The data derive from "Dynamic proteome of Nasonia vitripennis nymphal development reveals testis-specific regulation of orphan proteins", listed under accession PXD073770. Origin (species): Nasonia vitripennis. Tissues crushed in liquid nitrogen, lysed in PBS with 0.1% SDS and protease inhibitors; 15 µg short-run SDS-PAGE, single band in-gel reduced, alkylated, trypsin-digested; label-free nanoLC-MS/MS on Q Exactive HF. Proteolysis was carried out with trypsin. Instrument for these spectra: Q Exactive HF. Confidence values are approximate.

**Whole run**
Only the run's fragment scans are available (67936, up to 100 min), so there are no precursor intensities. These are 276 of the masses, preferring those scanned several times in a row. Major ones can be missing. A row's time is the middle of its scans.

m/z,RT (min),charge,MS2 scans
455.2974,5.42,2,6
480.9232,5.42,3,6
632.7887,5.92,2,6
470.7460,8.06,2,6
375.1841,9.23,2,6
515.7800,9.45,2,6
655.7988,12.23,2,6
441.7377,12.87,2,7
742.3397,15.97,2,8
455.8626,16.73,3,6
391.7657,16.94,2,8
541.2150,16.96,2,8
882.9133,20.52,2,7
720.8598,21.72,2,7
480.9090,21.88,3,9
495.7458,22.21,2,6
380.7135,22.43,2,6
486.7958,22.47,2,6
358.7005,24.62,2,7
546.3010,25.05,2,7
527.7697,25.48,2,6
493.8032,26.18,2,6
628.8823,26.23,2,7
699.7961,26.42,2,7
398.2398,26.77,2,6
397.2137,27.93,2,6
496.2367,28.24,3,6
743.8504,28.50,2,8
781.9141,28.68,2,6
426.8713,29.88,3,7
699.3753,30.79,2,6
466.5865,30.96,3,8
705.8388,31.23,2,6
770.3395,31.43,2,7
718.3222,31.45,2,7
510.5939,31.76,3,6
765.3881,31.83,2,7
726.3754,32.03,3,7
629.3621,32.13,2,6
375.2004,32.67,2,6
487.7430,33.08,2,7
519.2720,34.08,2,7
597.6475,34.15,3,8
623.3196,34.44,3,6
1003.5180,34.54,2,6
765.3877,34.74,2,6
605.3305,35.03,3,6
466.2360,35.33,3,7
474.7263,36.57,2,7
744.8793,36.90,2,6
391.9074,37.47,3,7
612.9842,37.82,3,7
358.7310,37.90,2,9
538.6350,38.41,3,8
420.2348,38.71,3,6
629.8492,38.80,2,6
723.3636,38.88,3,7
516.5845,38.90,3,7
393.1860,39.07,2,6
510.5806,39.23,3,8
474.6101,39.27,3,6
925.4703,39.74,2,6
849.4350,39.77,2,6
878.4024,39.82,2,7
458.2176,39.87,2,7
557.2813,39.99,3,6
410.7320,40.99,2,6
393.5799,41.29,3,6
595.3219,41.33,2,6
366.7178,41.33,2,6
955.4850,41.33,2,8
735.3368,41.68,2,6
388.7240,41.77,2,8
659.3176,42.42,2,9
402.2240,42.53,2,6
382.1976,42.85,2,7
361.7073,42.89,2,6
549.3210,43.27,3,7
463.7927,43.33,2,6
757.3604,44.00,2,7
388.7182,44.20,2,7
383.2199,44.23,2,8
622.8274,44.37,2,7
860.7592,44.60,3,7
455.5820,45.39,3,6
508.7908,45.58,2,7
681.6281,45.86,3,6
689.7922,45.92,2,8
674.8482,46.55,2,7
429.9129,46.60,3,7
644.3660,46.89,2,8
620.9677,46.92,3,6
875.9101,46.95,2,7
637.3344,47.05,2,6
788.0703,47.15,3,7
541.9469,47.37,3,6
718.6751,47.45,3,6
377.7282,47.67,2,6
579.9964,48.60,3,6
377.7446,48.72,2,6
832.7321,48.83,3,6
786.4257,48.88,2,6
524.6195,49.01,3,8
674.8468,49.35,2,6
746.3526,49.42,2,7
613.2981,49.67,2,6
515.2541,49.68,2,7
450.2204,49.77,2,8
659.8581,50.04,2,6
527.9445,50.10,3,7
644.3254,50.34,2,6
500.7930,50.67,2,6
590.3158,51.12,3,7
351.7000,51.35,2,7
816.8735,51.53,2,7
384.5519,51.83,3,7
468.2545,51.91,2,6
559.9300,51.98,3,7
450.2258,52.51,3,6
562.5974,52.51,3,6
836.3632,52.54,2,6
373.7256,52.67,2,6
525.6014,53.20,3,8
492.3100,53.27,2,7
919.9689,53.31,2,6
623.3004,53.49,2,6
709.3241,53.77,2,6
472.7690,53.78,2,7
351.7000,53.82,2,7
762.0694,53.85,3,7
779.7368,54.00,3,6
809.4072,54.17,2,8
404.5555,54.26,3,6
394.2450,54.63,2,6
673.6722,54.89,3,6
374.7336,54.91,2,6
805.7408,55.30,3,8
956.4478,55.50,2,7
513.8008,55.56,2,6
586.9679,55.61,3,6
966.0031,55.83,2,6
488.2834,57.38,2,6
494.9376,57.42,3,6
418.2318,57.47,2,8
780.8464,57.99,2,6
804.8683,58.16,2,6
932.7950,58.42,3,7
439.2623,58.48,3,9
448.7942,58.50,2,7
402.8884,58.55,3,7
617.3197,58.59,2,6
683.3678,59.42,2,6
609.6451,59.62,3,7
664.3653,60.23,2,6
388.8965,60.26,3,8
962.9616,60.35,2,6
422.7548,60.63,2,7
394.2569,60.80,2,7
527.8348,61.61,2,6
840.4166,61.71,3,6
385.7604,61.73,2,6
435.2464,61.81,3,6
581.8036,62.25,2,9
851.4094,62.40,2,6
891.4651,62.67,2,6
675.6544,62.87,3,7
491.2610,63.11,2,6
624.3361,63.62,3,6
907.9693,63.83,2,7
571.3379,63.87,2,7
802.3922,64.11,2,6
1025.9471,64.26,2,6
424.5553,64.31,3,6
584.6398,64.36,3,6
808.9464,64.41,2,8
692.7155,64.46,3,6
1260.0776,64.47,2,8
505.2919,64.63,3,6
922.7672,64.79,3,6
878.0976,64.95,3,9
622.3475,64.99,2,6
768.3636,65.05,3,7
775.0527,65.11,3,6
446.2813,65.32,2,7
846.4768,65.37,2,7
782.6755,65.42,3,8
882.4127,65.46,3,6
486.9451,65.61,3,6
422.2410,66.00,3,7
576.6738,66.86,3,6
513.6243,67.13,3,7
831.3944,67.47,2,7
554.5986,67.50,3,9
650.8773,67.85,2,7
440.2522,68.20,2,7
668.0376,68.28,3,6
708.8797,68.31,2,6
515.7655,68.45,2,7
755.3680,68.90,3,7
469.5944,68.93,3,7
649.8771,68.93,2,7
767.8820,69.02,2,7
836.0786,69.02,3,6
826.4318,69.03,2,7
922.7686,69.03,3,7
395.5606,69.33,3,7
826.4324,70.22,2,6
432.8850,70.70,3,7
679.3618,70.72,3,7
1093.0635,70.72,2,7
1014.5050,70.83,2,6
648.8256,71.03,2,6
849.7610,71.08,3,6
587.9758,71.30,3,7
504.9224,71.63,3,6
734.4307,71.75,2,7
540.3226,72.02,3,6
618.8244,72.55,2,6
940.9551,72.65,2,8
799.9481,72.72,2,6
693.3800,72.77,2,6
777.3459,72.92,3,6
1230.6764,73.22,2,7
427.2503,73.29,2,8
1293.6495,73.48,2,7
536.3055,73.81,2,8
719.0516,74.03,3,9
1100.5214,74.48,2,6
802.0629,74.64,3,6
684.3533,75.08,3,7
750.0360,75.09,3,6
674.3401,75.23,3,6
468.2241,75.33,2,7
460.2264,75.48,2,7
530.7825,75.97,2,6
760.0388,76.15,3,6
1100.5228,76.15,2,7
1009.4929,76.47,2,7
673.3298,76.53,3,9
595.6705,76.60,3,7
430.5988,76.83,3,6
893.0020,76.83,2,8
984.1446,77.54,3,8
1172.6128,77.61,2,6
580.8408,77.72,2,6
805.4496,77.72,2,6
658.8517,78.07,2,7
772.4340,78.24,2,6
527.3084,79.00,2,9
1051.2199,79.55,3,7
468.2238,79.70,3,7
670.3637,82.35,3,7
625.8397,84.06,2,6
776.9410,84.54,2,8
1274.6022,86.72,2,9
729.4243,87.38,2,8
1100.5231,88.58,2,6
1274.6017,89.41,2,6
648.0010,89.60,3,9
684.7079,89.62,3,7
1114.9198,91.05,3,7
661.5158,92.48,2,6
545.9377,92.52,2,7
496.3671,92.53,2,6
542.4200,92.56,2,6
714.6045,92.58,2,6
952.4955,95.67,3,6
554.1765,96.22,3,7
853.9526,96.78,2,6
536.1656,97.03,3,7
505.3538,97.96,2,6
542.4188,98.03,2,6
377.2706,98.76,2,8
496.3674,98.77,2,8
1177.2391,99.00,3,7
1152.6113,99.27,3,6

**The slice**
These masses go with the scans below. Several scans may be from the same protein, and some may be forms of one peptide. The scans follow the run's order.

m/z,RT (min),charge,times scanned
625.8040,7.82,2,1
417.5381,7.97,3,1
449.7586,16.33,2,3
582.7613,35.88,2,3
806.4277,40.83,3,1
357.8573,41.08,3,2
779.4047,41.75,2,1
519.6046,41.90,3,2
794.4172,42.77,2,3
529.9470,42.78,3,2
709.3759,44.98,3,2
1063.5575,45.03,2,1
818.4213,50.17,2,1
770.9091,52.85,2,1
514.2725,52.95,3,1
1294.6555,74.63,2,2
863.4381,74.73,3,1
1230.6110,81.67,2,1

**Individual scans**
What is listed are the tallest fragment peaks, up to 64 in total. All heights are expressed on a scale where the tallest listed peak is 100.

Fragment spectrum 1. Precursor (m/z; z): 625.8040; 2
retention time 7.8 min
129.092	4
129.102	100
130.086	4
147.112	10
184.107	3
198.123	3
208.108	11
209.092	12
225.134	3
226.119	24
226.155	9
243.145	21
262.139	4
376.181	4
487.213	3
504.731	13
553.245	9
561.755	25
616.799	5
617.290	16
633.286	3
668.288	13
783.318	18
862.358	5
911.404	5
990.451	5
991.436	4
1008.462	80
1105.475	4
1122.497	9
Assignment: KNPKDYENDK, probability 99%
From: Cytochrome b-c1 complex subunit 8 (100117657, A0A7M7QVW5)
Peak identities:
| m/z | ion |
|---|---|
| 147.11 | y1+ |
| 262.14 | y2+ |
| 376.18 | y3+ |
| 668.29 | y5+ |
| 783.32 | y6+ |
| 911.40 | y7+ |
| 1008.46 | y8+ |
| 504.73 | y8++ |
| 1122.50 | y9+ |
| 561.76 | y9++ |
| 243.15 | b2+ |
| 129.10 | y1-H2O+ |
| 130.09 | y1-NH3+ |
| 487.21 | y4-H2O+ |
| 990.45 | y8-H2O+ |
| 991.44 | y8-NH3+ |
| 1105.48 | y9-NH3+ |
| 553.25 | y9-NH3++ |
| 225.13 | b2-H2O+ |
| 226.12 | b2-NH3+ |
| 616.80 | parent-H2O++ |
| 617.29 | parent-NH3++ |
| 226.16 | PK internal |
| 633.29 | PKDYE internal |

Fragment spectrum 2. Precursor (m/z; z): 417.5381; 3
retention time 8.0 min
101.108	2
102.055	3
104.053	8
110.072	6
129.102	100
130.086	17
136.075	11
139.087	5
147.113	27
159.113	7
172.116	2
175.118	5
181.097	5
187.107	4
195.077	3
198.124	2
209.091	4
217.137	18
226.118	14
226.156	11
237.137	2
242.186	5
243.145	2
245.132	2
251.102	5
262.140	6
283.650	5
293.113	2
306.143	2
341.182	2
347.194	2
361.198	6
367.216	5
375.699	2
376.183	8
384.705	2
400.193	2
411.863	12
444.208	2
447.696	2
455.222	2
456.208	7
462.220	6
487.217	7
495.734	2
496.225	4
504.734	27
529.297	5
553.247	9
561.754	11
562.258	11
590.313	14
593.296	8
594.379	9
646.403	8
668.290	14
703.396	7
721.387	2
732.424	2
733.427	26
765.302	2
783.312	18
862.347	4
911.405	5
The same neutral mass as scan 1, at another charge and at about the same time. The peaks in common include that scan's y1+, y2+, y3+, y5+, y6+, y7+, y8++ and y9++.
Assignment: KNPKDYENDK, probability 99%
From: Cytochrome b-c1 complex subunit 8 (100117657, A0A7M7QVW5)
Peak identities:
| m/z | ion |
|---|---|
| 147.11 | y1+ |
| 262.14 | y2+ |
| 376.18 | y3+ |
| 668.29 | y5+ |
| 783.31 | y6+ |
| 911.41 | y7+ |
| 456.21 | y7++ |
| 504.73 | y8++ |
| 561.75 | y9++ |
| 243.15 | b2+ |
| 129.10 | y1-H2O+ |
| 130.09 | y1-NH3+ |
| 487.22 | y4-H2O+ |
| 765.30 | y6-H2O+ |
| 447.70 | y7-NH3++ |
| 495.73 | y8-H2O++ |
| 496.23 | y8-NH3++ |
| 553.25 | y9-NH3++ |
| 226.12 | b2-NH3+ |
| 283.65 | b5-NH3++ |
| 101.11 | a1+ |
| 411.86 | parent-NH3+++ |
| 341.18 | PKD internal |
| 455.22 | NPKD internal |
| 102.06 | imm(E) |
| 136.08 | imm(Y) |
| 562.26 | y9++ 13C |
Likely interfering peptide: MIKDAEK (2+), giving b2+ 245.13, y3+ 347.19, y4+ 462.22, y5+ 590.31, y6+ 703.40

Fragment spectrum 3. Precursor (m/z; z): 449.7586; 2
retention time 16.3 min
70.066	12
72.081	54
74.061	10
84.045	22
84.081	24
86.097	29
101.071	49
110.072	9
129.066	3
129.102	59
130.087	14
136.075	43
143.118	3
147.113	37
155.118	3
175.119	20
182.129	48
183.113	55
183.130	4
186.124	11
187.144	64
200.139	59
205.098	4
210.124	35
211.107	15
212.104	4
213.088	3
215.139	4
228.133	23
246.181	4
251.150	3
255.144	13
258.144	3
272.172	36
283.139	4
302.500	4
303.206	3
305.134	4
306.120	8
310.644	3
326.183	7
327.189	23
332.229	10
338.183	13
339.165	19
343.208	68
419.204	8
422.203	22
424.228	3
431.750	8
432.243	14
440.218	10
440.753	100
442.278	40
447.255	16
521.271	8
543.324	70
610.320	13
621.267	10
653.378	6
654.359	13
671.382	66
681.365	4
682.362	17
Assignment: QVQTVAPR, probability 99%
From: a variant or close relative of FAS1 domain-containing protein (A0A7M7IPR5)
Peak identities:
| m/z | ion |
|---|---|
| 175.12 | y1+ |
| 272.17 | y2+ |
| 343.21 | y3+ |
| 442.28 | y4+ |
| 543.32 | y5+ |
| 671.38 | y6+ |
| 228.13 | b2+ |
| 255.14 | y2-NH3+ |
| 326.18 | y3-NH3+ |
| 653.38 | y6-H2O+ |
| 654.36 | y6-NH3+ |
| 327.19 | y6-H2O++ |
| 210.12 | b2-H2O+ |
| 211.11 | b2-NH3+ |
| 338.18 | b3-H2O+ |
| 339.17 | b3-NH3+ |
| 440.22 | b4-NH3+ |
| 610.32 | b6-NH3+ |
| 101.07 | a1+ |
| 200.14 | a2+ |
| 440.75 | parent-H2O++ |
| 70.07 | imm(P) |
| 72.08 | imm(V) |
| 74.06 | imm(T) |
| 84.05 | imm(Q-NH3) |

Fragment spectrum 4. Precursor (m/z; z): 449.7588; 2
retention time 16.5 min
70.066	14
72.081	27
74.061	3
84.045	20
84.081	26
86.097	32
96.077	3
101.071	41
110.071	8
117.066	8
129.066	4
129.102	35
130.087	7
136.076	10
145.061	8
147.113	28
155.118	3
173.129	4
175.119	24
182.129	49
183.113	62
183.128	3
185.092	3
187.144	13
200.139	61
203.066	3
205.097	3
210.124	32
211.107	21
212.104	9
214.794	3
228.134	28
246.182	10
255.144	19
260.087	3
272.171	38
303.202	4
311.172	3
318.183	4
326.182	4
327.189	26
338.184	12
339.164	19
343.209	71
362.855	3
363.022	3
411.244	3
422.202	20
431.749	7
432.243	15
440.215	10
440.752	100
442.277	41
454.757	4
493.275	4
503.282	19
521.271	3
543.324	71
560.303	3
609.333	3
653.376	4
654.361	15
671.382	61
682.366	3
The same precursor as scan 3 and at about the same time. Shared peaks include that scan's b2+, y1+, y2+, y3+, y4+, y5+ and y6+.
Assignment: QVQTVAPR, probability 99%
From: a variant or close relative of FAS1 domain-containing protein (A0A7M7IPR5)
Peak identities:
| m/z | ion |
|---|---|
| 175.12 | y1+ |
| 272.17 | y2+ |
| 343.21 | y3+ |
| 442.28 | y4+ |
| 543.32 | y5+ |
| 671.38 | y6+ |
| 228.13 | b2+ |
| 255.14 | y2-NH3+ |
| 326.18 | y3-NH3+ |
| 653.38 | y6-H2O+ |
| 654.36 | y6-NH3+ |
| 327.19 | y6-H2O++ |
| 210.12 | b2-H2O+ |
| 211.11 | b2-NH3+ |
| 338.18 | b3-H2O+ |
| 339.16 | b3-NH3+ |
| 440.22 | b4-NH3+ |
| 609.33 | b6-H2O+ |
| 101.07 | a1+ |
| 200.14 | a2+ |
| 440.75 | parent-H2O++ |
| 70.07 | imm(P) |
| 72.08 | imm(V) |
| 74.06 | imm(T) |
| 84.05 | imm(Q-NH3) |

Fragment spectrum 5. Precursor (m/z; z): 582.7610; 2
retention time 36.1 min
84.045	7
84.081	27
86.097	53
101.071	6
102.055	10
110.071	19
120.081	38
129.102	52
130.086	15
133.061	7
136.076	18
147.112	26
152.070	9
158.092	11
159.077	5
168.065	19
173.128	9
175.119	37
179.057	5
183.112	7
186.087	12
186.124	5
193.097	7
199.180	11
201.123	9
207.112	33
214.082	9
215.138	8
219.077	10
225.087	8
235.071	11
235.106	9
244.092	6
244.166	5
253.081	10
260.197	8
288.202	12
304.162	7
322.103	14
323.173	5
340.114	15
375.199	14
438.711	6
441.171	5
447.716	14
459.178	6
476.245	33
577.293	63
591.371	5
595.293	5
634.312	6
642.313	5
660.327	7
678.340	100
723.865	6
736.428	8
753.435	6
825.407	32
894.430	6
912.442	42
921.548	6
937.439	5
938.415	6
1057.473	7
Assignment: not identified

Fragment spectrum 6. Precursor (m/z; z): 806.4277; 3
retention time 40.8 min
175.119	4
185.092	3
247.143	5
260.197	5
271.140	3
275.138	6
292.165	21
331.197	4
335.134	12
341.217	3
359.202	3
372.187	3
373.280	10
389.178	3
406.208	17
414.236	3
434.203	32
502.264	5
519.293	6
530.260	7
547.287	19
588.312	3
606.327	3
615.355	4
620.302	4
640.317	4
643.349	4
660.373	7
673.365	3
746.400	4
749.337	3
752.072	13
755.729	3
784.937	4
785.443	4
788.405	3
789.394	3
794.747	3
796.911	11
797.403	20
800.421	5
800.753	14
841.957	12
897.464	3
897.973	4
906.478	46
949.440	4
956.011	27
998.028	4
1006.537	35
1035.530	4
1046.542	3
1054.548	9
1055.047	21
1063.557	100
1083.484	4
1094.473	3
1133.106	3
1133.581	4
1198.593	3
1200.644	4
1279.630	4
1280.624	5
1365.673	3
Assignment: YKNTVENNLVLYHISNRPSR, probability 90%
From: FAS1 domain-containing protein (A0A7M7IPR5)
Peak identities:
| m/z | ion |
|---|---|
| 175.12 | y1+ |
| 359.20 | y3+ |
| 784.94 | y13++ |
| 841.96 | y14++ |
| 906.48 | y15++ |
| 956.01 | y16++ |
| 1006.54 | y17++ |
| 1063.56 | y18++ |
| 752.07 | y19+++ |
| 292.17 | b2+ |
| 406.21 | b3+ |
| 606.33 | b5+ |
| 588.31 | b10++ |
| 897.46 | y15-H2O++ |
| 897.97 | y15-NH3++ |
| 998.03 | y17-NH3++ |
| 1054.55 | y18-H2O++ |
| 1055.05 | y18-NH3++ |
| 275.14 | b2-NH3+ |
| 389.18 | b3-NH3+ |
| 530.26 | b9-NH3++ |
| 800.42 | parent-H2O+++ |
| 800.75 | parent-NH3+++ |
| 185.09 | PS internal |
| 785.44 | y13++ 13C |

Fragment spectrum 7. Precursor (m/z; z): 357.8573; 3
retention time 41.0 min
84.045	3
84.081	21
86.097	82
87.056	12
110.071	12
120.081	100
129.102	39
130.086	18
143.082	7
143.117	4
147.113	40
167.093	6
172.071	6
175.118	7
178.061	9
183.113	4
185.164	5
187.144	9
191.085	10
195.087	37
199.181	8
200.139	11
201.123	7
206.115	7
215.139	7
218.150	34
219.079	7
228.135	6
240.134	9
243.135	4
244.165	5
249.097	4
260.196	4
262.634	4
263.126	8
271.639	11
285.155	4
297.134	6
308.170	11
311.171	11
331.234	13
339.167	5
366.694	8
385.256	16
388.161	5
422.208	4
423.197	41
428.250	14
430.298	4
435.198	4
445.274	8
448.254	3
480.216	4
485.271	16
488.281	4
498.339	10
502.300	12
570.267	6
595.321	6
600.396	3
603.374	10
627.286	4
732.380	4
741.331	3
Assignment: GHLDFGNLAK, probability 99%
From: Cytochrome b-c1 complex subunit 8 (100117657, A0A7M7QVW5)
Peak identities:
| m/z | ion |
|---|---|
| 147.11 | y1+ |
| 218.15 | y2+ |
| 331.23 | y3+ |
| 445.27 | y4+ |
| 502.30 | y5+ |
| 195.09 | b2+ |
| 308.17 | b3+ |
| 423.20 | b4+ |
| 570.27 | b5+ |
| 627.29 | b6+ |
| 741.33 | b7+ |
| 129.10 | y1-H2O+ |
| 130.09 | y1-NH3+ |
| 200.14 | y2-H2O+ |
| 201.12 | y2-NH3+ |
| 428.25 | y4-NH3+ |
| 485.27 | y5-NH3+ |
| 167.09 | a2+ |
| 172.07 | GN internal |
| 228.14 | NL internal |
| 285.16 | GNL internal |
| 84.08 | imm(K-NH3) |
| 86.10 | imm(L/I) |
| 87.06 | imm(N) |
| 110.07 | imm(H) |
| 120.08 | imm(F) |

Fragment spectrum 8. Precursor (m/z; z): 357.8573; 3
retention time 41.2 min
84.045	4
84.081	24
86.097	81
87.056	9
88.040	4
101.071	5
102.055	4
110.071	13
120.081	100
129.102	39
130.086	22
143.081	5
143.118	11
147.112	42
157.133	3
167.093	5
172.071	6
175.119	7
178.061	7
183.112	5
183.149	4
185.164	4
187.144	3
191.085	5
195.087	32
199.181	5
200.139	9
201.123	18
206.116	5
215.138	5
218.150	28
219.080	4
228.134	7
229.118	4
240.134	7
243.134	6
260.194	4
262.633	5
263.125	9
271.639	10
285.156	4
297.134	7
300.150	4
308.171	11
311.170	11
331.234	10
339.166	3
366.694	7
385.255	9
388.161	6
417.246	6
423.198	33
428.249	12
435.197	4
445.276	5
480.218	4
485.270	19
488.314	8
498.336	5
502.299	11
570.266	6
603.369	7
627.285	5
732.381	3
Same precursor as scan 7 and at about the same time. The peaks in common include that scan's b4+, b5+, b6+, y1+, y2+, y3+, y4+ and y5+.
Assignment: GHLDFGNLAK, probability 99%
From: Cytochrome b-c1 complex subunit 8 (100117657, A0A7M7QVW5)
Peak identities:
| m/z | ion |
|---|---|
| 147.11 | y1+ |
| 218.15 | y2+ |
| 331.23 | y3+ |
| 445.28 | y4+ |
| 502.30 | y5+ |
| 195.09 | b2+ |
| 308.17 | b3+ |
| 423.20 | b4+ |
| 570.27 | b5+ |
| 627.29 | b6+ |
| 129.10 | y1-H2O+ |
| 130.09 | y1-NH3+ |
| 200.14 | y2-H2O+ |
| 201.12 | y2-NH3+ |
| 428.25 | y4-NH3+ |
| 485.27 | y5-NH3+ |
| 167.09 | a2+ |
| 172.07 | GN internal |
| 228.13 | NL internal |
| 229.12 | LD internal |
| 285.16 | GNL internal |
| 84.08 | imm(K-NH3) |
| 86.10 | imm(L/I) |
| 87.06 | imm(N) |
| 88.04 | imm(D) |
| 110.07 | imm(H) |
| 120.08 | imm(F) |

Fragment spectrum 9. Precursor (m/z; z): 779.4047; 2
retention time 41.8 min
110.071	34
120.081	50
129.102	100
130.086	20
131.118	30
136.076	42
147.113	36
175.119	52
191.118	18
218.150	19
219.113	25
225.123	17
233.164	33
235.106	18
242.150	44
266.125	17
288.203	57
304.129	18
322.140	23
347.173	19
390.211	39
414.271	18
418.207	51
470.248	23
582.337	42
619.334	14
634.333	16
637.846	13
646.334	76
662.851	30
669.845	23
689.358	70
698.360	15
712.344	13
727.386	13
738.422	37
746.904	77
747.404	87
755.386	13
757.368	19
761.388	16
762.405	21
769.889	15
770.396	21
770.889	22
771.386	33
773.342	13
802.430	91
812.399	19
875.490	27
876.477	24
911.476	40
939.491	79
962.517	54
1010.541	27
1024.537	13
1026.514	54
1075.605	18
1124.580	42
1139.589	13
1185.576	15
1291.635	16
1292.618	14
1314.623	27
Assignment: AFAGAISHGVPNM[+15.9949]IR as its M+1 isotope, probability 95%
From: Cytochrome b-c1 complex subunit 8 (100117657, A0A7M7QVW5)
Peak identities:
| m/z | ion |
|---|---|
| 175.12 | y1+ |
| 288.20 | y2+ |
| 646.33 | y5+ |
| 802.43 | y7+ |
| 939.49 | y8+ |
| 470.25 | y8++ |
| 1026.51 | y9+ |
| 1139.59 | y10+ |
| 634.33 | y12++ |
| 669.85 | y13++ |
| 219.11 | b2+ |
| 347.17 | b4+ |
| 418.21 | b5+ |
| 755.39 | b8+ |
| 812.40 | b9+ |
| 911.48 | b10+ |
| 582.34 | y5-CH4SO+ |
| 738.42 | y7-CH4SO+ |
| 962.52 | y9-CH4SO+ |
| 1075.61 | y10-CH4SO+ |
| 191.12 | a2+ |
| 390.21 | a5+ |
| 727.39 | a8+ |
| 746.90 | parent-CH4SO++ |
| 769.89 | parent-H2O++ |
| 770.40 | parent-NH3++ |
| 242.15 | GAI internal |
| 110.07 | imm(H) |
| 120.08 | imm(F) |
| 747.40 | parent-CH4SO++ 13C |

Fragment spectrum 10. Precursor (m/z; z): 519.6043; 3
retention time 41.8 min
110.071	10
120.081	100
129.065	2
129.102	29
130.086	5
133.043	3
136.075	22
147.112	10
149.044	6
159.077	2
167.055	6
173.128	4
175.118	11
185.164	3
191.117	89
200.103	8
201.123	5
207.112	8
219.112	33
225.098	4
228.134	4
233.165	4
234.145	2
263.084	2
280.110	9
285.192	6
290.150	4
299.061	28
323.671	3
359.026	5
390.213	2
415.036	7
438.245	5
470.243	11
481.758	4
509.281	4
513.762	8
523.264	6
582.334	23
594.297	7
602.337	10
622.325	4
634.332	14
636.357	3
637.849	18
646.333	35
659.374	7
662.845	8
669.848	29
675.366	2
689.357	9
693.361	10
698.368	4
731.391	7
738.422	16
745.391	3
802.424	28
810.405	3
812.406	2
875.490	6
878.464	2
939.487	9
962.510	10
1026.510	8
Assignment: AFAGAISHGVPNM[+15.9949]IR, probability 99%
From: Cytochrome b-c1 complex subunit 8 (100117657, A0A7M7QVW5)
Peak identities:
| m/z | ion |
|---|---|
| 175.12 | y1+ |
| 646.33 | y5+ |
| 323.67 | y5++ |
| 745.39 | y6+ |
| 802.42 | y7+ |
| 939.49 | y8+ |
| 470.24 | y8++ |
| 1026.51 | y9+ |
| 513.76 | y9++ |
| 634.33 | y12++ |
| 669.85 | y13++ |
| 219.11 | b2+ |
| 290.15 | b3+ |
| 812.41 | b9+ |
| 582.33 | y5-CH4SO+ |
| 738.42 | y7-CH4SO+ |
| 875.49 | y8-CH4SO+ |
| 438.25 | y8-CH4SO++ |
| 962.51 | y9-CH4SO+ |
| 481.76 | y9-CH4SO++ |
| 602.34 | y12-CH4SO++ |
| 637.85 | y13-CH4SO++ |
| 191.12 | a2+ |
| 129.07 | AG internal |
| 173.13 | IS-CO internal |
| 200.10 | AGA internal |
| 201.12 | IS internal |
| 225.10 | SH internal |
| 110.07 | imm(H) |
| 120.08 | imm(F) |

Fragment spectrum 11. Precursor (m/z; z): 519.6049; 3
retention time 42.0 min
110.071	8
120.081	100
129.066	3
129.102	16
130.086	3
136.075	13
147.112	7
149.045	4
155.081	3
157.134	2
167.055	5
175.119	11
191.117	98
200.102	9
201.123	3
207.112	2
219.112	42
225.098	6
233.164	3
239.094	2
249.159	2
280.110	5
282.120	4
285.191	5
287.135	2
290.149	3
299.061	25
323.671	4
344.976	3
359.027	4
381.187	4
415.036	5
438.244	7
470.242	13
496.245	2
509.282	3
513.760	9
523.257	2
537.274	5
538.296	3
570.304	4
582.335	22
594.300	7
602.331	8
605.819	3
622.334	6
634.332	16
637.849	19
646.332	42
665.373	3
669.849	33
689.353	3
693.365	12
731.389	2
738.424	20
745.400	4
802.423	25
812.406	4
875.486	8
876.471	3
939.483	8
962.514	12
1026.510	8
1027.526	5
The same precursor as scan 10 and at about the same time. Shared peaks include that scan's y6+, y7+, y8+, y8++, y9+, y9++, y12++ and y13++.
Assignment: AFAGAISHGVPNM[+15.9949]IR, probability 99%
From: Cytochrome b-c1 complex subunit 8 (100117657, A0A7M7QVW5)
Peak identities:
| m/z | ion |
|---|---|
| 175.12 | y1+ |
| 646.33 | y5+ |
| 323.67 | y5++ |
| 745.40 | y6+ |
| 802.42 | y7+ |
| 939.48 | y8+ |
| 470.24 | y8++ |
| 1026.51 | y9+ |
| 513.76 | y9++ |
| 570.30 | y10++ |
| 605.82 | y11++ |
| 634.33 | y12++ |
| 669.85 | y13++ |
| 219.11 | b2+ |
| 290.15 | b3+ |
| 812.41 | b9+ |
| 582.34 | y5-CH4SO+ |
| 738.42 | y7-CH4SO+ |
| 875.49 | y8-CH4SO+ |
| 438.24 | y8-CH4SO++ |
| 962.51 | y9-CH4SO+ |
| 602.33 | y12-CH4SO++ |
| 637.85 | y13-CH4SO++ |
| 191.12 | a2+ |
| 129.07 | AG internal |
| 200.10 | AGA internal |
| 201.12 | IS internal |
| 225.10 | SH internal |
| 282.12 | SHG internal |
| 381.19 | SHGV internal |
| 110.07 | imm(H) |
| 120.08 | imm(F) |

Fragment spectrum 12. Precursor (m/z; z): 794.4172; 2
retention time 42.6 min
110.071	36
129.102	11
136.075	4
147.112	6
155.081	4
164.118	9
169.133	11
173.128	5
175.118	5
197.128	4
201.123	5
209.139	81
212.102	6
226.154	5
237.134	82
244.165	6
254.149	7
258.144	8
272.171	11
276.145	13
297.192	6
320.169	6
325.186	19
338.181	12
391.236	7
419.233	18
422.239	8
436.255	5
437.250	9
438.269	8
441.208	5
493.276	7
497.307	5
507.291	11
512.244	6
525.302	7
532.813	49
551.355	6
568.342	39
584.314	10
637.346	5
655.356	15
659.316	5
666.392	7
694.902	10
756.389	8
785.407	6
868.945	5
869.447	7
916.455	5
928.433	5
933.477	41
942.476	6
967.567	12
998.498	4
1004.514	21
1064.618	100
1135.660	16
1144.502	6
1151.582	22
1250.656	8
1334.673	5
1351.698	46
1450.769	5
Assignment: HVTVFAPTNQAFQK, probability 99%
From: FAS1 domain-containing protein (A0A7M7IPR5)
Peak identities:
| m/z | ion |
|---|---|
| 147.11 | y1+ |
| 422.24 | y3+ |
| 493.28 | y4+ |
| 933.48 | y8+ |
| 1004.51 | y9+ |
| 1151.58 | y10+ |
| 1250.66 | y11+ |
| 1351.70 | y12+ |
| 1450.77 | y13+ |
| 237.13 | b2+ |
| 338.18 | b3+ |
| 437.25 | b4+ |
| 584.31 | b5+ |
| 655.36 | b6+ |
| 129.10 | y1-H2O+ |
| 258.14 | y2-NH3+ |
| 916.46 | y8-NH3+ |
| 1334.67 | y12-NH3+ |
| 320.17 | b3-H2O+ |
| 637.35 | b6-H2O+ |
| 209.14 | a2+ |
| 785.41 | parent-H2O++ |
| 441.21 | PTNQ internal |
| 512.24 | PTNQA internal |
| 659.32 | PTNQAF internal |
| 110.07 | imm(H) |
Likely interfering peptide: SLGPVAPPQITQKPR (2+), giving y1+ 175.12, b2+ 201.12, y2+ 272.17, b6+ 525.30, y8+ 967.57, y9+ 1064.62, y10+ 1135.66

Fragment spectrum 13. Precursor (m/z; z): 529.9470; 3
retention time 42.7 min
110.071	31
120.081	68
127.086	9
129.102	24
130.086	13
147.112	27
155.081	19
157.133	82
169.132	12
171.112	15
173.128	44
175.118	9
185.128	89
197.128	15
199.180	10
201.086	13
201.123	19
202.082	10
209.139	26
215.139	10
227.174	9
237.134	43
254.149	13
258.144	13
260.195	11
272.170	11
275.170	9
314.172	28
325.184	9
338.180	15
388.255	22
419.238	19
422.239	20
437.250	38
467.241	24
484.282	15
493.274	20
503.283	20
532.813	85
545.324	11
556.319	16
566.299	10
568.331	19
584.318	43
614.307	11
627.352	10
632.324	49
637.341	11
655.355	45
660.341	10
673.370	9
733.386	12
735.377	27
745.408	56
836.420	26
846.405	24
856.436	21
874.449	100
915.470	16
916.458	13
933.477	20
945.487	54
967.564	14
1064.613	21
The same neutral mass as scan 12, in a different charge state and at about the same time. Shared peaks include that scan's b3+, b4+, b5+, b6+, y1+, y3+, y4+ and y8+.
Assignment: HVTVFAPTNQAFQK, probability 99%
From: FAS1 domain-containing protein (A0A7M7IPR5)
Peak identities:
| m/z | ion |
|---|---|
| 147.11 | y1+ |
| 275.17 | y2+ |
| 422.24 | y3+ |
| 493.27 | y4+ |
| 735.38 | y6+ |
| 836.42 | y7+ |
| 933.48 | y8+ |
| 467.24 | y8++ |
| 237.13 | b2+ |
| 338.18 | b3+ |
| 437.25 | b4+ |
| 584.32 | b5+ |
| 655.36 | b6+ |
| 129.10 | y1-H2O+ |
| 130.09 | y1-NH3+ |
| 258.14 | y2-NH3+ |
| 915.47 | y8-H2O+ |
| 916.46 | y8-NH3+ |
| 419.24 | b4-H2O+ |
| 637.34 | b6-H2O+ |
| 209.14 | a2+ |
| 556.32 | a5+ |
| 110.07 | imm(H) |
| 120.08 | imm(F) |

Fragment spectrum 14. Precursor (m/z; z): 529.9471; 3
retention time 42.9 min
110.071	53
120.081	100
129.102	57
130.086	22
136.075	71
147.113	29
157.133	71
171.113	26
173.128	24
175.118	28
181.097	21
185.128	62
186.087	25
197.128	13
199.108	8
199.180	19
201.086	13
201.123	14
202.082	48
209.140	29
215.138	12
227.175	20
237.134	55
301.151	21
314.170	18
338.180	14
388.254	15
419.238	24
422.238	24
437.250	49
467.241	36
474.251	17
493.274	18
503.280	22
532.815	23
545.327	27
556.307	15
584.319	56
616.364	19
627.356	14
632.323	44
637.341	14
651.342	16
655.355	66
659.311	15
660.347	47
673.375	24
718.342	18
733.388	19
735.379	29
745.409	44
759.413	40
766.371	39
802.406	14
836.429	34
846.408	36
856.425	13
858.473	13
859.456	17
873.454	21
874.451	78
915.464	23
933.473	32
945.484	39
Same precursor as scan 13 and at about the same time. The peaks in common include that scan's b6+, y1+, y3+, y4+, y6+, y7+, y8+ and y8++.
Assignment: HVTVFAPTNQAFQK, probability 99%
From: FAS1 domain-containing protein (A0A7M7IPR5)
Peak identities:
| m/z | ion |
|---|---|
| 147.11 | y1+ |
| 422.24 | y3+ |
| 493.27 | y4+ |
| 735.38 | y6+ |
| 836.43 | y7+ |
| 933.47 | y8+ |
| 467.24 | y8++ |
| 237.13 | b2+ |
| 338.18 | b3+ |
| 437.25 | b4+ |
| 584.32 | b5+ |
| 655.36 | b6+ |
| 129.10 | y1-H2O+ |
| 130.09 | y1-NH3+ |
| 718.34 | y6-NH3+ |
| 915.46 | y8-H2O+ |
| 419.24 | b4-H2O+ |
| 637.34 | b6-H2O+ |
| 209.14 | a2+ |
| 627.36 | a6+ |
| 659.31 | PTNQAF internal |
| 110.07 | imm(H) |
| 120.08 | imm(F) |

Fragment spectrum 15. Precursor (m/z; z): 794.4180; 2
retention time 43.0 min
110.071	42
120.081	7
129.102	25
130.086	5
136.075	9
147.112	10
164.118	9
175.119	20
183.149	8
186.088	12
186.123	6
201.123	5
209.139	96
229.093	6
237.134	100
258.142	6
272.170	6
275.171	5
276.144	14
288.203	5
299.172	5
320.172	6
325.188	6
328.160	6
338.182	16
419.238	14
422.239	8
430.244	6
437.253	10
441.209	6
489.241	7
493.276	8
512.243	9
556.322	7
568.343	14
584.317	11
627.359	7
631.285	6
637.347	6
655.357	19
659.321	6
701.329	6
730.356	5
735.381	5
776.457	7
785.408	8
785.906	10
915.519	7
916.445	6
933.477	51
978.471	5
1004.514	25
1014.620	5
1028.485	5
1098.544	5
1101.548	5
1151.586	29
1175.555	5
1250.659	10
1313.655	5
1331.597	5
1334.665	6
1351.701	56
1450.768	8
Same precursor as scan 12 and at about the same time. The peaks in common include that scan's y3+, y4+, y8+, y9+, y10+, y11+, y12+ and y13+.
Assignment: HVTVFAPTNQAFQK, probability 99%
From: FAS1 domain-containing protein (A0A7M7IPR5)
Peak identities:
| m/z | ion |
|---|---|
| 147.11 | y1+ |
| 275.17 | y2+ |
| 422.24 | y3+ |
| 493.28 | y4+ |
| 735.38 | y6+ |
| 933.48 | y8+ |
| 1004.51 | y9+ |
| 1151.59 | y10+ |
| 1250.66 | y11+ |
| 1351.70 | y12+ |
| 1450.77 | y13+ |
| 237.13 | b2+ |
| 338.18 | b3+ |
| 437.25 | b4+ |
| 584.32 | b5+ |
| 655.36 | b6+ |
| 1313.66 | b12+ |
| 129.10 | y1-H2O+ |
| 130.09 | y1-NH3+ |
| 258.14 | y2-NH3+ |
| 916.45 | y8-NH3+ |
| 1334.67 | y12-NH3+ |
| 320.17 | b3-H2O+ |
| 419.24 | b4-H2O+ |
| 637.35 | b6-H2O+ |
| 209.14 | a2+ |
| 556.32 | a5+ |
| 627.36 | a6+ |
| 785.41 | parent-H2O++ |
| 785.91 | parent-NH3++ |
| 201.12 | VT internal |
| 441.21 | PTNQ internal |
| 512.24 | PTNQA internal |
| 110.07 | imm(H) |
| 120.08 | imm(F) |

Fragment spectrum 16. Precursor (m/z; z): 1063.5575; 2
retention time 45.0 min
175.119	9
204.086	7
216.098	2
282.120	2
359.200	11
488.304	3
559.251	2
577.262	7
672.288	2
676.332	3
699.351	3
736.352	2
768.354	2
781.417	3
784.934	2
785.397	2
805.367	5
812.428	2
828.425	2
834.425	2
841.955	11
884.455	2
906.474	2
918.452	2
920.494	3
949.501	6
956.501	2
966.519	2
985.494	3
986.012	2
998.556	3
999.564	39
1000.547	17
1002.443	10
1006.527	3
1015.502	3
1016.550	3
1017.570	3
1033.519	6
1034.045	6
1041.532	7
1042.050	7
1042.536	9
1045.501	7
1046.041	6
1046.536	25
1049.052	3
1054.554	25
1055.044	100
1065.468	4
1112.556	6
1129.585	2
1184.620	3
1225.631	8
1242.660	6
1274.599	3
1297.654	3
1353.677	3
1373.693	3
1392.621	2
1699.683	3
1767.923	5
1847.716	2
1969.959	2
Compared with scan 6, the neutral mass is about 291.16 Da lighter. Shared peaks include scan 6's y1+, y3+, y13++, y14++, y15++ and y17++.
Assignment: NTVENNLVLYHISNRPSR, probability 99%
From: FAS1 domain-containing protein (A0A7M7IPR5)
Peak identities:
| m/z | ion |
|---|---|
| 175.12 | y1+ |
| 359.20 | y3+ |
| 966.52 | y8+ |
| 1129.59 | y9+ |
| 1242.66 | y10+ |
| 784.93 | y13++ |
| 841.96 | y14++ |
| 906.47 | y15++ |
| 1006.53 | y17++ |
| 216.10 | b2+ |
| 672.29 | b6+ |
| 884.46 | b8+ |
| 1297.65 | b11+ |
| 1767.92 | b15+ |
| 699.35 | y6-NH3+ |
| 812.43 | y7-NH3+ |
| 949.50 | y8-NH3+ |
| 1112.56 | y9-NH3+ |
| 1225.63 | y10-NH3+ |
| 768.35 | b7-NH3+ |
| 1054.55 | parent-H2O++ |
| 1055.04 | parent-NH3++ |

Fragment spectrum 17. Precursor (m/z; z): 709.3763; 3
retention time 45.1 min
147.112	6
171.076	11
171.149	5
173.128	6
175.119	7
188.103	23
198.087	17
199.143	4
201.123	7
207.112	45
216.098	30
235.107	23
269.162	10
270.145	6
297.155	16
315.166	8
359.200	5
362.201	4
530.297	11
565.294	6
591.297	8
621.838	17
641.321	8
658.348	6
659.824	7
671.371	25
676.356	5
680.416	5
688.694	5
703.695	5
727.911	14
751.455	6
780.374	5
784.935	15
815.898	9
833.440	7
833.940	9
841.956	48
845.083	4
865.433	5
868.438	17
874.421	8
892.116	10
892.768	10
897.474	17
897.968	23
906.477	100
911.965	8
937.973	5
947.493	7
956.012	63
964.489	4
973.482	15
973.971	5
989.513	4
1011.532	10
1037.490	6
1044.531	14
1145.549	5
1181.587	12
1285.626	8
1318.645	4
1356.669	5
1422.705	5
The same neutral mass as scan 16, at another charge and at about the same time. The peaks in common include that scan's b2+, y1+, y3+, y13++, y14++ and y15++.
Assignment: NTVENNLVLYHISNRPSR, probability 99%
From: FAS1 domain-containing protein (A0A7M7IPR5)
Peak identities:
| m/z | ion |
|---|---|
| 175.12 | y1+ |
| 359.20 | y3+ |
| 565.29 | y9++ |
| 621.84 | y10++ |
| 671.37 | y11++ |
| 727.91 | y12++ |
| 784.94 | y13++ |
| 841.96 | y14++ |
| 906.48 | y15++ |
| 956.01 | y16++ |
| 216.10 | b2+ |
| 315.17 | b3+ |
| 833.44 | y14-NH3++ |
| 897.47 | y15-H2O++ |
| 897.97 | y15-NH3++ |
| 947.49 | y16-NH3++ |
| 198.09 | b2-H2O+ |
| 297.16 | b3-H2O+ |
| 188.10 | a2+ |
| 703.70 | parent-NH3+++ |
| 173.13 | TV-CO internal |
| 201.12 | TV internal |
| 833.94 | y14-NH3++ 13C |

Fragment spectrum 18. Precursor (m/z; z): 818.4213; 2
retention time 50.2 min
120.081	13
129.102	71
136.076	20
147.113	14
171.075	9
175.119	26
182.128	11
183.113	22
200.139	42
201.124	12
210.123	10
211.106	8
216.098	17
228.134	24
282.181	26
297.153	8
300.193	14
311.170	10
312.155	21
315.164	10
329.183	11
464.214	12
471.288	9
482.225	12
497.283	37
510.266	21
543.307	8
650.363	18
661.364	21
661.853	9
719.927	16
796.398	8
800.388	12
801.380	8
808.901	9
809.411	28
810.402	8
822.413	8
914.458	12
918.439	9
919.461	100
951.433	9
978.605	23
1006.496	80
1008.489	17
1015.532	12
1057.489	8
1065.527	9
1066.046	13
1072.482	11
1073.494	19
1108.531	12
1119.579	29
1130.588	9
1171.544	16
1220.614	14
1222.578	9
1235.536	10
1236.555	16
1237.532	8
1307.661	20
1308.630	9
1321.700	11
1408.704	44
Assignment: QVTSTLSPGDQLYAR, probability 99%
From: Peptidoglycan-recognition protein (100117008, A0A7M7Q2G1)
Peak identities:
| m/z | ion |
|---|---|
| 175.12 | y1+ |
| 650.36 | y5+ |
| 822.41 | y7+ |
| 919.46 | y8+ |
| 1006.50 | y9+ |
| 1119.58 | y10+ |
| 1220.61 | y11+ |
| 1307.66 | y12+ |
| 1408.70 | y13+ |
| 228.13 | b2+ |
| 329.18 | b3+ |
| 210.12 | b2-H2O+ |
| 211.11 | b2-NH3+ |
| 311.17 | b3-H2O+ |
| 312.16 | b3-NH3+ |
| 200.14 | a2+ |
| 809.41 | parent-H2O++ |
| 183.11 | VT-H2O internal |
| 201.12 | VT internal |
| 136.08 | imm(Y) |

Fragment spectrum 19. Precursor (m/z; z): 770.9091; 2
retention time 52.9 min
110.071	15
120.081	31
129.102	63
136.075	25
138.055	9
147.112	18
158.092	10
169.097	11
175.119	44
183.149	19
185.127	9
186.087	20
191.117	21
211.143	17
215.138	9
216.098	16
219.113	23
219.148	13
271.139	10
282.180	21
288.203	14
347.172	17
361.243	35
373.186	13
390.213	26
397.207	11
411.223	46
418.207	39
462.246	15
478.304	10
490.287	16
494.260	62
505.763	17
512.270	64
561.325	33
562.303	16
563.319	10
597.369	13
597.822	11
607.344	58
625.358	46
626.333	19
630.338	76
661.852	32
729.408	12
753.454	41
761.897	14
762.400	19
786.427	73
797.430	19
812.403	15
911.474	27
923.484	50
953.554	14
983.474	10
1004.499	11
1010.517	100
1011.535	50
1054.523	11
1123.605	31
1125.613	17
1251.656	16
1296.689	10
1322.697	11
Against scan 10, the neutral mass is about 15.99 Da lighter. The peaks in common include scan 10's b2+, b9+ and y1+. Shifted by that mass, divided by the ion's charge: that scan's y5+ to 630.34, y6+ to 729.41, y7+ to 786.43, y8+ to 923.48, y8++ to 462.25.
Assignment: AFAGAISHGVPNMIR, probability 99%
From: Cytochrome b-c1 complex subunit 8 (100117657, A0A7M7QVW5)
Peak identities:
| m/z | ion |
|---|---|
| 175.12 | y1+ |
| 288.20 | y2+ |
| 630.34 | y5+ |
| 729.41 | y6+ |
| 786.43 | y7+ |
| 923.48 | y8+ |
| 462.25 | y8++ |
| 1010.52 | y9+ |
| 505.76 | y9++ |
| 1123.61 | y10+ |
| 562.30 | y10++ |
| 597.82 | y11++ |
| 1251.66 | y12+ |
| 626.33 | y12++ |
| 1322.70 | y13+ |
| 661.85 | y13++ |
| 219.11 | b2+ |
| 347.17 | b4+ |
| 418.21 | b5+ |
| 812.40 | b9+ |
| 911.47 | b10+ |
| 158.09 | y1-NH3+ |
| 191.12 | a2+ |
| 390.21 | a5+ |
| 761.90 | parent-H2O++ |
| 185.13 | AI internal |
| 110.07 | imm(H) |
| 120.08 | imm(F) |
| 762.40 | parent-H2O++ 13C |

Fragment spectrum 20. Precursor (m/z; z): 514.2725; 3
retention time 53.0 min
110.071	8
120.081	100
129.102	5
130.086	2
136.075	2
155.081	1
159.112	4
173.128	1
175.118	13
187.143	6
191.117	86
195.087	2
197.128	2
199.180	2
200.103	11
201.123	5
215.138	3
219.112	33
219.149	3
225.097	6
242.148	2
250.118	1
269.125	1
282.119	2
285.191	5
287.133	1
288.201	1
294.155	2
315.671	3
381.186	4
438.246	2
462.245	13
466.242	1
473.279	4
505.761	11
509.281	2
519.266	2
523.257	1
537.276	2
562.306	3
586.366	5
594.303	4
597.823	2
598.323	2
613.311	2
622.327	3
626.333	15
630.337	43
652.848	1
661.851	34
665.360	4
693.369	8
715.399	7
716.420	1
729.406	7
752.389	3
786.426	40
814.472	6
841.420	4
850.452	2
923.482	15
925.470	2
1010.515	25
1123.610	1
The same neutral mass as scan 19, in a different charge state and at about the same time. The peaks in common include scan 19's y8++, y9+, y9++, y10+, y10++, y11++, y12++ and y13++.
Assignment: AFAGAISHGVPNMIR, probability 99%
From: Cytochrome b-c1 complex subunit 8 (100117657, A0A7M7QVW5)
Peak identities:
| m/z | ion |
|---|---|
| 175.12 | y1+ |
| 288.20 | y2+ |
| 630.34 | y5+ |
| 315.67 | y5++ |
| 729.41 | y6+ |
| 786.43 | y7+ |
| 923.48 | y8+ |
| 462.25 | y8++ |
| 1010.52 | y9+ |
| 505.76 | y9++ |
| 1123.61 | y10+ |
| 562.31 | y10++ |
| 597.82 | y11++ |
| 626.33 | y12++ |
| 661.85 | y13++ |
| 219.11 | b2+ |
| 613.31 | y5-NH3+ |
| 652.85 | y13-H2O++ |
| 191.12 | a2+ |
| 173.13 | IS-CO internal |
| 195.09 | HG internal |
| 197.13 | VP internal |
| 200.10 | AGA internal |
| 201.12 | IS internal |
| 225.10 | SH internal |
| 242.15 | GAI internal |
| 282.12 | SHG internal |
| 294.16 | HGV internal |
| 381.19 | SHGV internal |
| 110.07 | imm(H) |
| 120.08 | imm(F) |
| 598.32 | y11++ 13C |

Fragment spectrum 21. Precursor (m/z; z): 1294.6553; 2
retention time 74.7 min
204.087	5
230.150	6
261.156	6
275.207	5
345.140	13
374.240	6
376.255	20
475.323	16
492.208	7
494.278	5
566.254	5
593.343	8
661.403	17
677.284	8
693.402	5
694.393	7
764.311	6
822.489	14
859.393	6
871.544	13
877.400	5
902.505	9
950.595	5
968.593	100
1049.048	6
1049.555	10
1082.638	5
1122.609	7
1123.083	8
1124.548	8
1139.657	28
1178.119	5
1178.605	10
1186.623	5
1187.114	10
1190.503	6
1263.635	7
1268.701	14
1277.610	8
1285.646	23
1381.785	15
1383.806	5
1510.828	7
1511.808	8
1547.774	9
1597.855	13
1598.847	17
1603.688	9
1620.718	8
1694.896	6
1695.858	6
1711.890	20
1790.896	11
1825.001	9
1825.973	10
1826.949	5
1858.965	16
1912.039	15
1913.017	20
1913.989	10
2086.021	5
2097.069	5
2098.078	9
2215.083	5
Assignment: TDQFGQSLNSELEGNPPLWVTKK, probability 99%
From: FAS1 domain-containing protein (A0A7M7IPR5)
Peak identities:
| m/z | ion |
|---|---|
| 275.21 | y2+ |
| 376.26 | y3+ |
| 475.32 | y4+ |
| 661.40 | y5+ |
| 871.54 | y7+ |
| 968.59 | y8+ |
| 1082.64 | y9+ |
| 1139.66 | y10+ |
| 1268.70 | y11+ |
| 1381.79 | y12+ |
| 1510.83 | y13+ |
| 1597.86 | y14+ |
| 1711.89 | y15+ |
| 1825.00 | y16+ |
| 1912.04 | y17+ |
| 2097.07 | y19+ |
| 1049.05 | y19++ |
| 1186.62 | y21++ |
| 345.14 | b3+ |
| 492.21 | b4+ |
| 677.28 | b6+ |
| 764.31 | b7+ |
| 877.40 | b8+ |
| 1620.72 | b15+ |
| 950.60 | y8-H2O+ |
| 1694.90 | y15-NH3+ |
| 1178.12 | y21-NH3++ |
| 859.39 | b8-H2O+ |
| 1190.50 | b11-NH3+ |
| 1603.69 | b15-NH3+ |
| 1285.65 | parent-H2O++ |
| 230.15 | TK internal |
| 494.28 | PPLW internal |
| 593.34 | PPLWV internal |
| 694.39 | PPLWVT internal |
| 1049.56 | y19++ 13C |
| 1598.85 | y14+ 13C |
| 2098.08 | y19+ 13C |

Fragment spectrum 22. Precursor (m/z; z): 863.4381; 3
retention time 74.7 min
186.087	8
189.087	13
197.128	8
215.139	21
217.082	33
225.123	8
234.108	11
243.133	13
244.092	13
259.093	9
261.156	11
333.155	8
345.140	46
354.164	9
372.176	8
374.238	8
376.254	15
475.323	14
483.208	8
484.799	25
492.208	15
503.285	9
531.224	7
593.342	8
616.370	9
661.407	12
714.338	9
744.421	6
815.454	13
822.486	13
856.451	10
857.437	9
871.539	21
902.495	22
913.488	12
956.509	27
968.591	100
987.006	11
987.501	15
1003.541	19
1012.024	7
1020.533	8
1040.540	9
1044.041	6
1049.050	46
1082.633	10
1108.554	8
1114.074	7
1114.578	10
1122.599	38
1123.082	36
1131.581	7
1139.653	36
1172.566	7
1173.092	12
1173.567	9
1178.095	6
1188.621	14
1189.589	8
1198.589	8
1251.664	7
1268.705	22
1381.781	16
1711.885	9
The same neutral mass as scan 21, at another charge and at about the same time. The peaks in common include that scan's y7+, y8+, y9+, y10+, y11+, y12+, y15+ and y19++.
Assignment: TDQFGQSLNSELEGNPPLWVTKK, probability 99%
From: FAS1 domain-containing protein (A0A7M7IPR5)
Peak identities:
| m/z | ion |
|---|---|
| 376.25 | y3+ |
| 475.32 | y4+ |
| 661.41 | y5+ |
| 871.54 | y7+ |
| 968.59 | y8+ |
| 484.80 | y8++ |
| 1082.63 | y9+ |
| 1139.65 | y10+ |
| 1268.71 | y11+ |
| 1381.78 | y12+ |
| 1711.89 | y15+ |
| 856.45 | y15++ |
| 956.51 | y17++ |
| 1020.53 | y18++ |
| 1049.05 | y19++ |
| 217.08 | b2+ |
| 345.14 | b3+ |
| 492.21 | b4+ |
| 1251.66 | y11-NH3+ |
| 1012.02 | y18-NH3++ |
| 1040.54 | y19-NH3++ |
| 1114.07 | y20-NH3++ |
| 1178.10 | y21-NH3++ |
| 531.22 | b5-H2O+ |
| 189.09 | a2+ |
| 857.44 | parent-H2O+++ |
| 186.09 | GQ internal |
| 244.09 | DQ internal |
| 333.16 | QFG internal |
| 593.34 | PPLWV internal |
| 1114.58 | y20-NH3++ 13C |
Likely interfering peptide: ELEELGERLEEAGGATSAQIELNK (3+), giving b2+ 243.13, y2+ 261.16, b3+ 372.18, y3+ 374.24, y4+ 503.29, y6+ 744.42, y8+ 902.50, y9+ 1003.54, y12+ 1188.62, b10+ 1198.59

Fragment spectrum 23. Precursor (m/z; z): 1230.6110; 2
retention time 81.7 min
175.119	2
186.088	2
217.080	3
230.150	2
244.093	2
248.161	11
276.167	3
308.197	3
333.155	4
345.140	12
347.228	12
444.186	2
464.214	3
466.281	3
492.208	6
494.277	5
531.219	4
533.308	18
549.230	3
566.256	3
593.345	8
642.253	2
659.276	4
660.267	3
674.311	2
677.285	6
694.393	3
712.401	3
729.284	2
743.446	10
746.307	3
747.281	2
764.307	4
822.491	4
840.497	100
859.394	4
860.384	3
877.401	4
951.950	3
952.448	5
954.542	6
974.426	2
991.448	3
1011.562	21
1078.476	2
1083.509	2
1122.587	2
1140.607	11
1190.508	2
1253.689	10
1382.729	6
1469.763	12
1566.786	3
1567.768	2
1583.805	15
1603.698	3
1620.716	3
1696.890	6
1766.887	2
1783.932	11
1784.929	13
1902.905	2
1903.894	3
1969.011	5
Relative to scan 22, this peptide measures about 128.09 Da lighter. Recurring here: scan 22's b2+, b3+ and b4+. Shifted by that mass: scan 22's y7+ to 743.45 (y6+ here), y8+ to 840.50 (y7+ here), y9+ to 954.54 (y8+ here), y10+ to 1011.56 (y9+ here), y11+ to 1140.61 (y10+ here).
Assignment: TDQFGQSLNSELEGNPPLWVTK, probability 99%
From: FAS1 domain-containing protein (A0A7M7IPR5)
Peak identities:
| m/z | ion |
|---|---|
| 248.16 | y2+ |
| 347.23 | y3+ |
| 533.31 | y4+ |
| 743.45 | y6+ |
| 840.50 | y7+ |
| 954.54 | y8+ |
| 1011.56 | y9+ |
| 1140.61 | y10+ |
| 1253.69 | y11+ |
| 1382.73 | y12+ |
| 1469.76 | y13+ |
| 1583.81 | y14+ |
| 1696.89 | y15+ |
| 1783.93 | y16+ |
| 1969.01 | y18+ |
| 217.08 | b2+ |
| 345.14 | b3+ |
| 492.21 | b4+ |
| 549.23 | b5+ |
| 677.29 | b6+ |
| 877.40 | b8+ |
| 991.45 | b9+ |
| 1078.48 | b10+ |
| 1620.72 | b15+ |
| 230.15 | y2-H2O+ |
| 822.49 | y7-H2O+ |
| 1566.79 | y14-NH3+ |
| 1766.89 | y16-NH3+ |
| 531.22 | b5-H2O+ |
| 659.28 | b6-H2O+ |
| 660.27 | b6-NH3+ |
| 746.31 | b7-H2O+ |
| 859.39 | b8-H2O+ |
| 860.38 | b8-NH3+ |
| 974.43 | b9-NH3+ |
| 1190.51 | b11-NH3+ |
| 1603.70 | b15-NH3+ |
| 464.21 | a4+ |
| 186.09 | GQ internal |
| 244.09 | DQ internal |
| 308.20 | PPL internal |
| 333.16 | QFG internal |
| 494.28 | PPLW internal |
| 593.35 | PPLWV internal |
| 694.39 | PPLWVT internal |
| 1784.93 | y16+ 13C |

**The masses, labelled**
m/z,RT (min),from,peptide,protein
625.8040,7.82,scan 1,KNPKDYENDK,Cytochrome b-c1 complex subunit 8 (A0A7M7QVW5)
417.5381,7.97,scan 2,KNPKDYENDK,Cytochrome b-c1 complex subunit 8 (A0A7M7QVW5)
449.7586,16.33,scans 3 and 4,QVQTVAPR,a variant or close relative of FAS1 domain-containing protein (A0A7M7IPR5)
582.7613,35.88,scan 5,unknown,-
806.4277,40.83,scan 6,YKNTVENNLVLYHISNRPSR,FAS1 domain-containing protein (A0A7M7IPR5)
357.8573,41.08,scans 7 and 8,GHLDFGNLAK,Cytochrome b-c1 complex subunit 8 (A0A7M7QVW5)
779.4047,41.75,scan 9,AFAGAISHGVPNM[+15.9949]IR as its M+1 isotope,Cytochrome b-c1 complex subunit 8 (A0A7M7QVW5)
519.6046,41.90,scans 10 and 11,AFAGAISHGVPNM[+15.9949]IR,Cytochrome b-c1 complex subunit 8 (A0A7M7QVW5)
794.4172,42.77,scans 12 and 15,HVTVFAPTNQAFQK,FAS1 domain-containing protein (A0A7M7IPR5)
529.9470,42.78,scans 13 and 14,HVTVFAPTNQAFQK,FAS1 domain-containing protein (A0A7M7IPR5)
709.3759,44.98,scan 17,NTVENNLVLYHISNRPSR,FAS1 domain-containing protein (A0A7M7IPR5)
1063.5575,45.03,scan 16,NTVENNLVLYHISNRPSR,FAS1 domain-containing protein (A0A7M7IPR5)
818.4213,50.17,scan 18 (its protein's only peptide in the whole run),QVTSTLSPGDQLYAR,Peptidoglycan-recognition protein (A0A7M7Q2G1) (rests on one peptide)
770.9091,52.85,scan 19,AFAGAISHGVPNMIR,Cytochrome b-c1 complex subunit 8 (A0A7M7QVW5)
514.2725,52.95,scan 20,AFAGAISHGVPNMIR,Cytochrome b-c1 complex subunit 8 (A0A7M7QVW5)
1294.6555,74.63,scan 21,TDQFGQSLNSELEGNPPLWVTKK,FAS1 domain-containing protein (A0A7M7IPR5)
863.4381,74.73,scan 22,TDQFGQSLNSELEGNPPLWVTKK,FAS1 domain-containing protein (A0A7M7IPR5)
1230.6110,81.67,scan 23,TDQFGQSLNSELEGNPPLWVTK,FAS1 domain-containing protein (A0A7M7IPR5)

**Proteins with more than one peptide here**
- Scans 1, 2, 7, 8, 9, 10, 11, 19 and 20: 3 peptides of Cytochrome b-c1 complex subunit 8 (100117657, A0A7M7QVW5). These scans cover residues 2-11, 27-41 and 74-83 of its 83 residues.
- Scans 3, 4, 6, 12, 13, 14, 15, 16, 17, 21, 22 and 23: 6 peptides of FAS1 domain-containing protein (A0A7M7IPR5) or of its close relatives.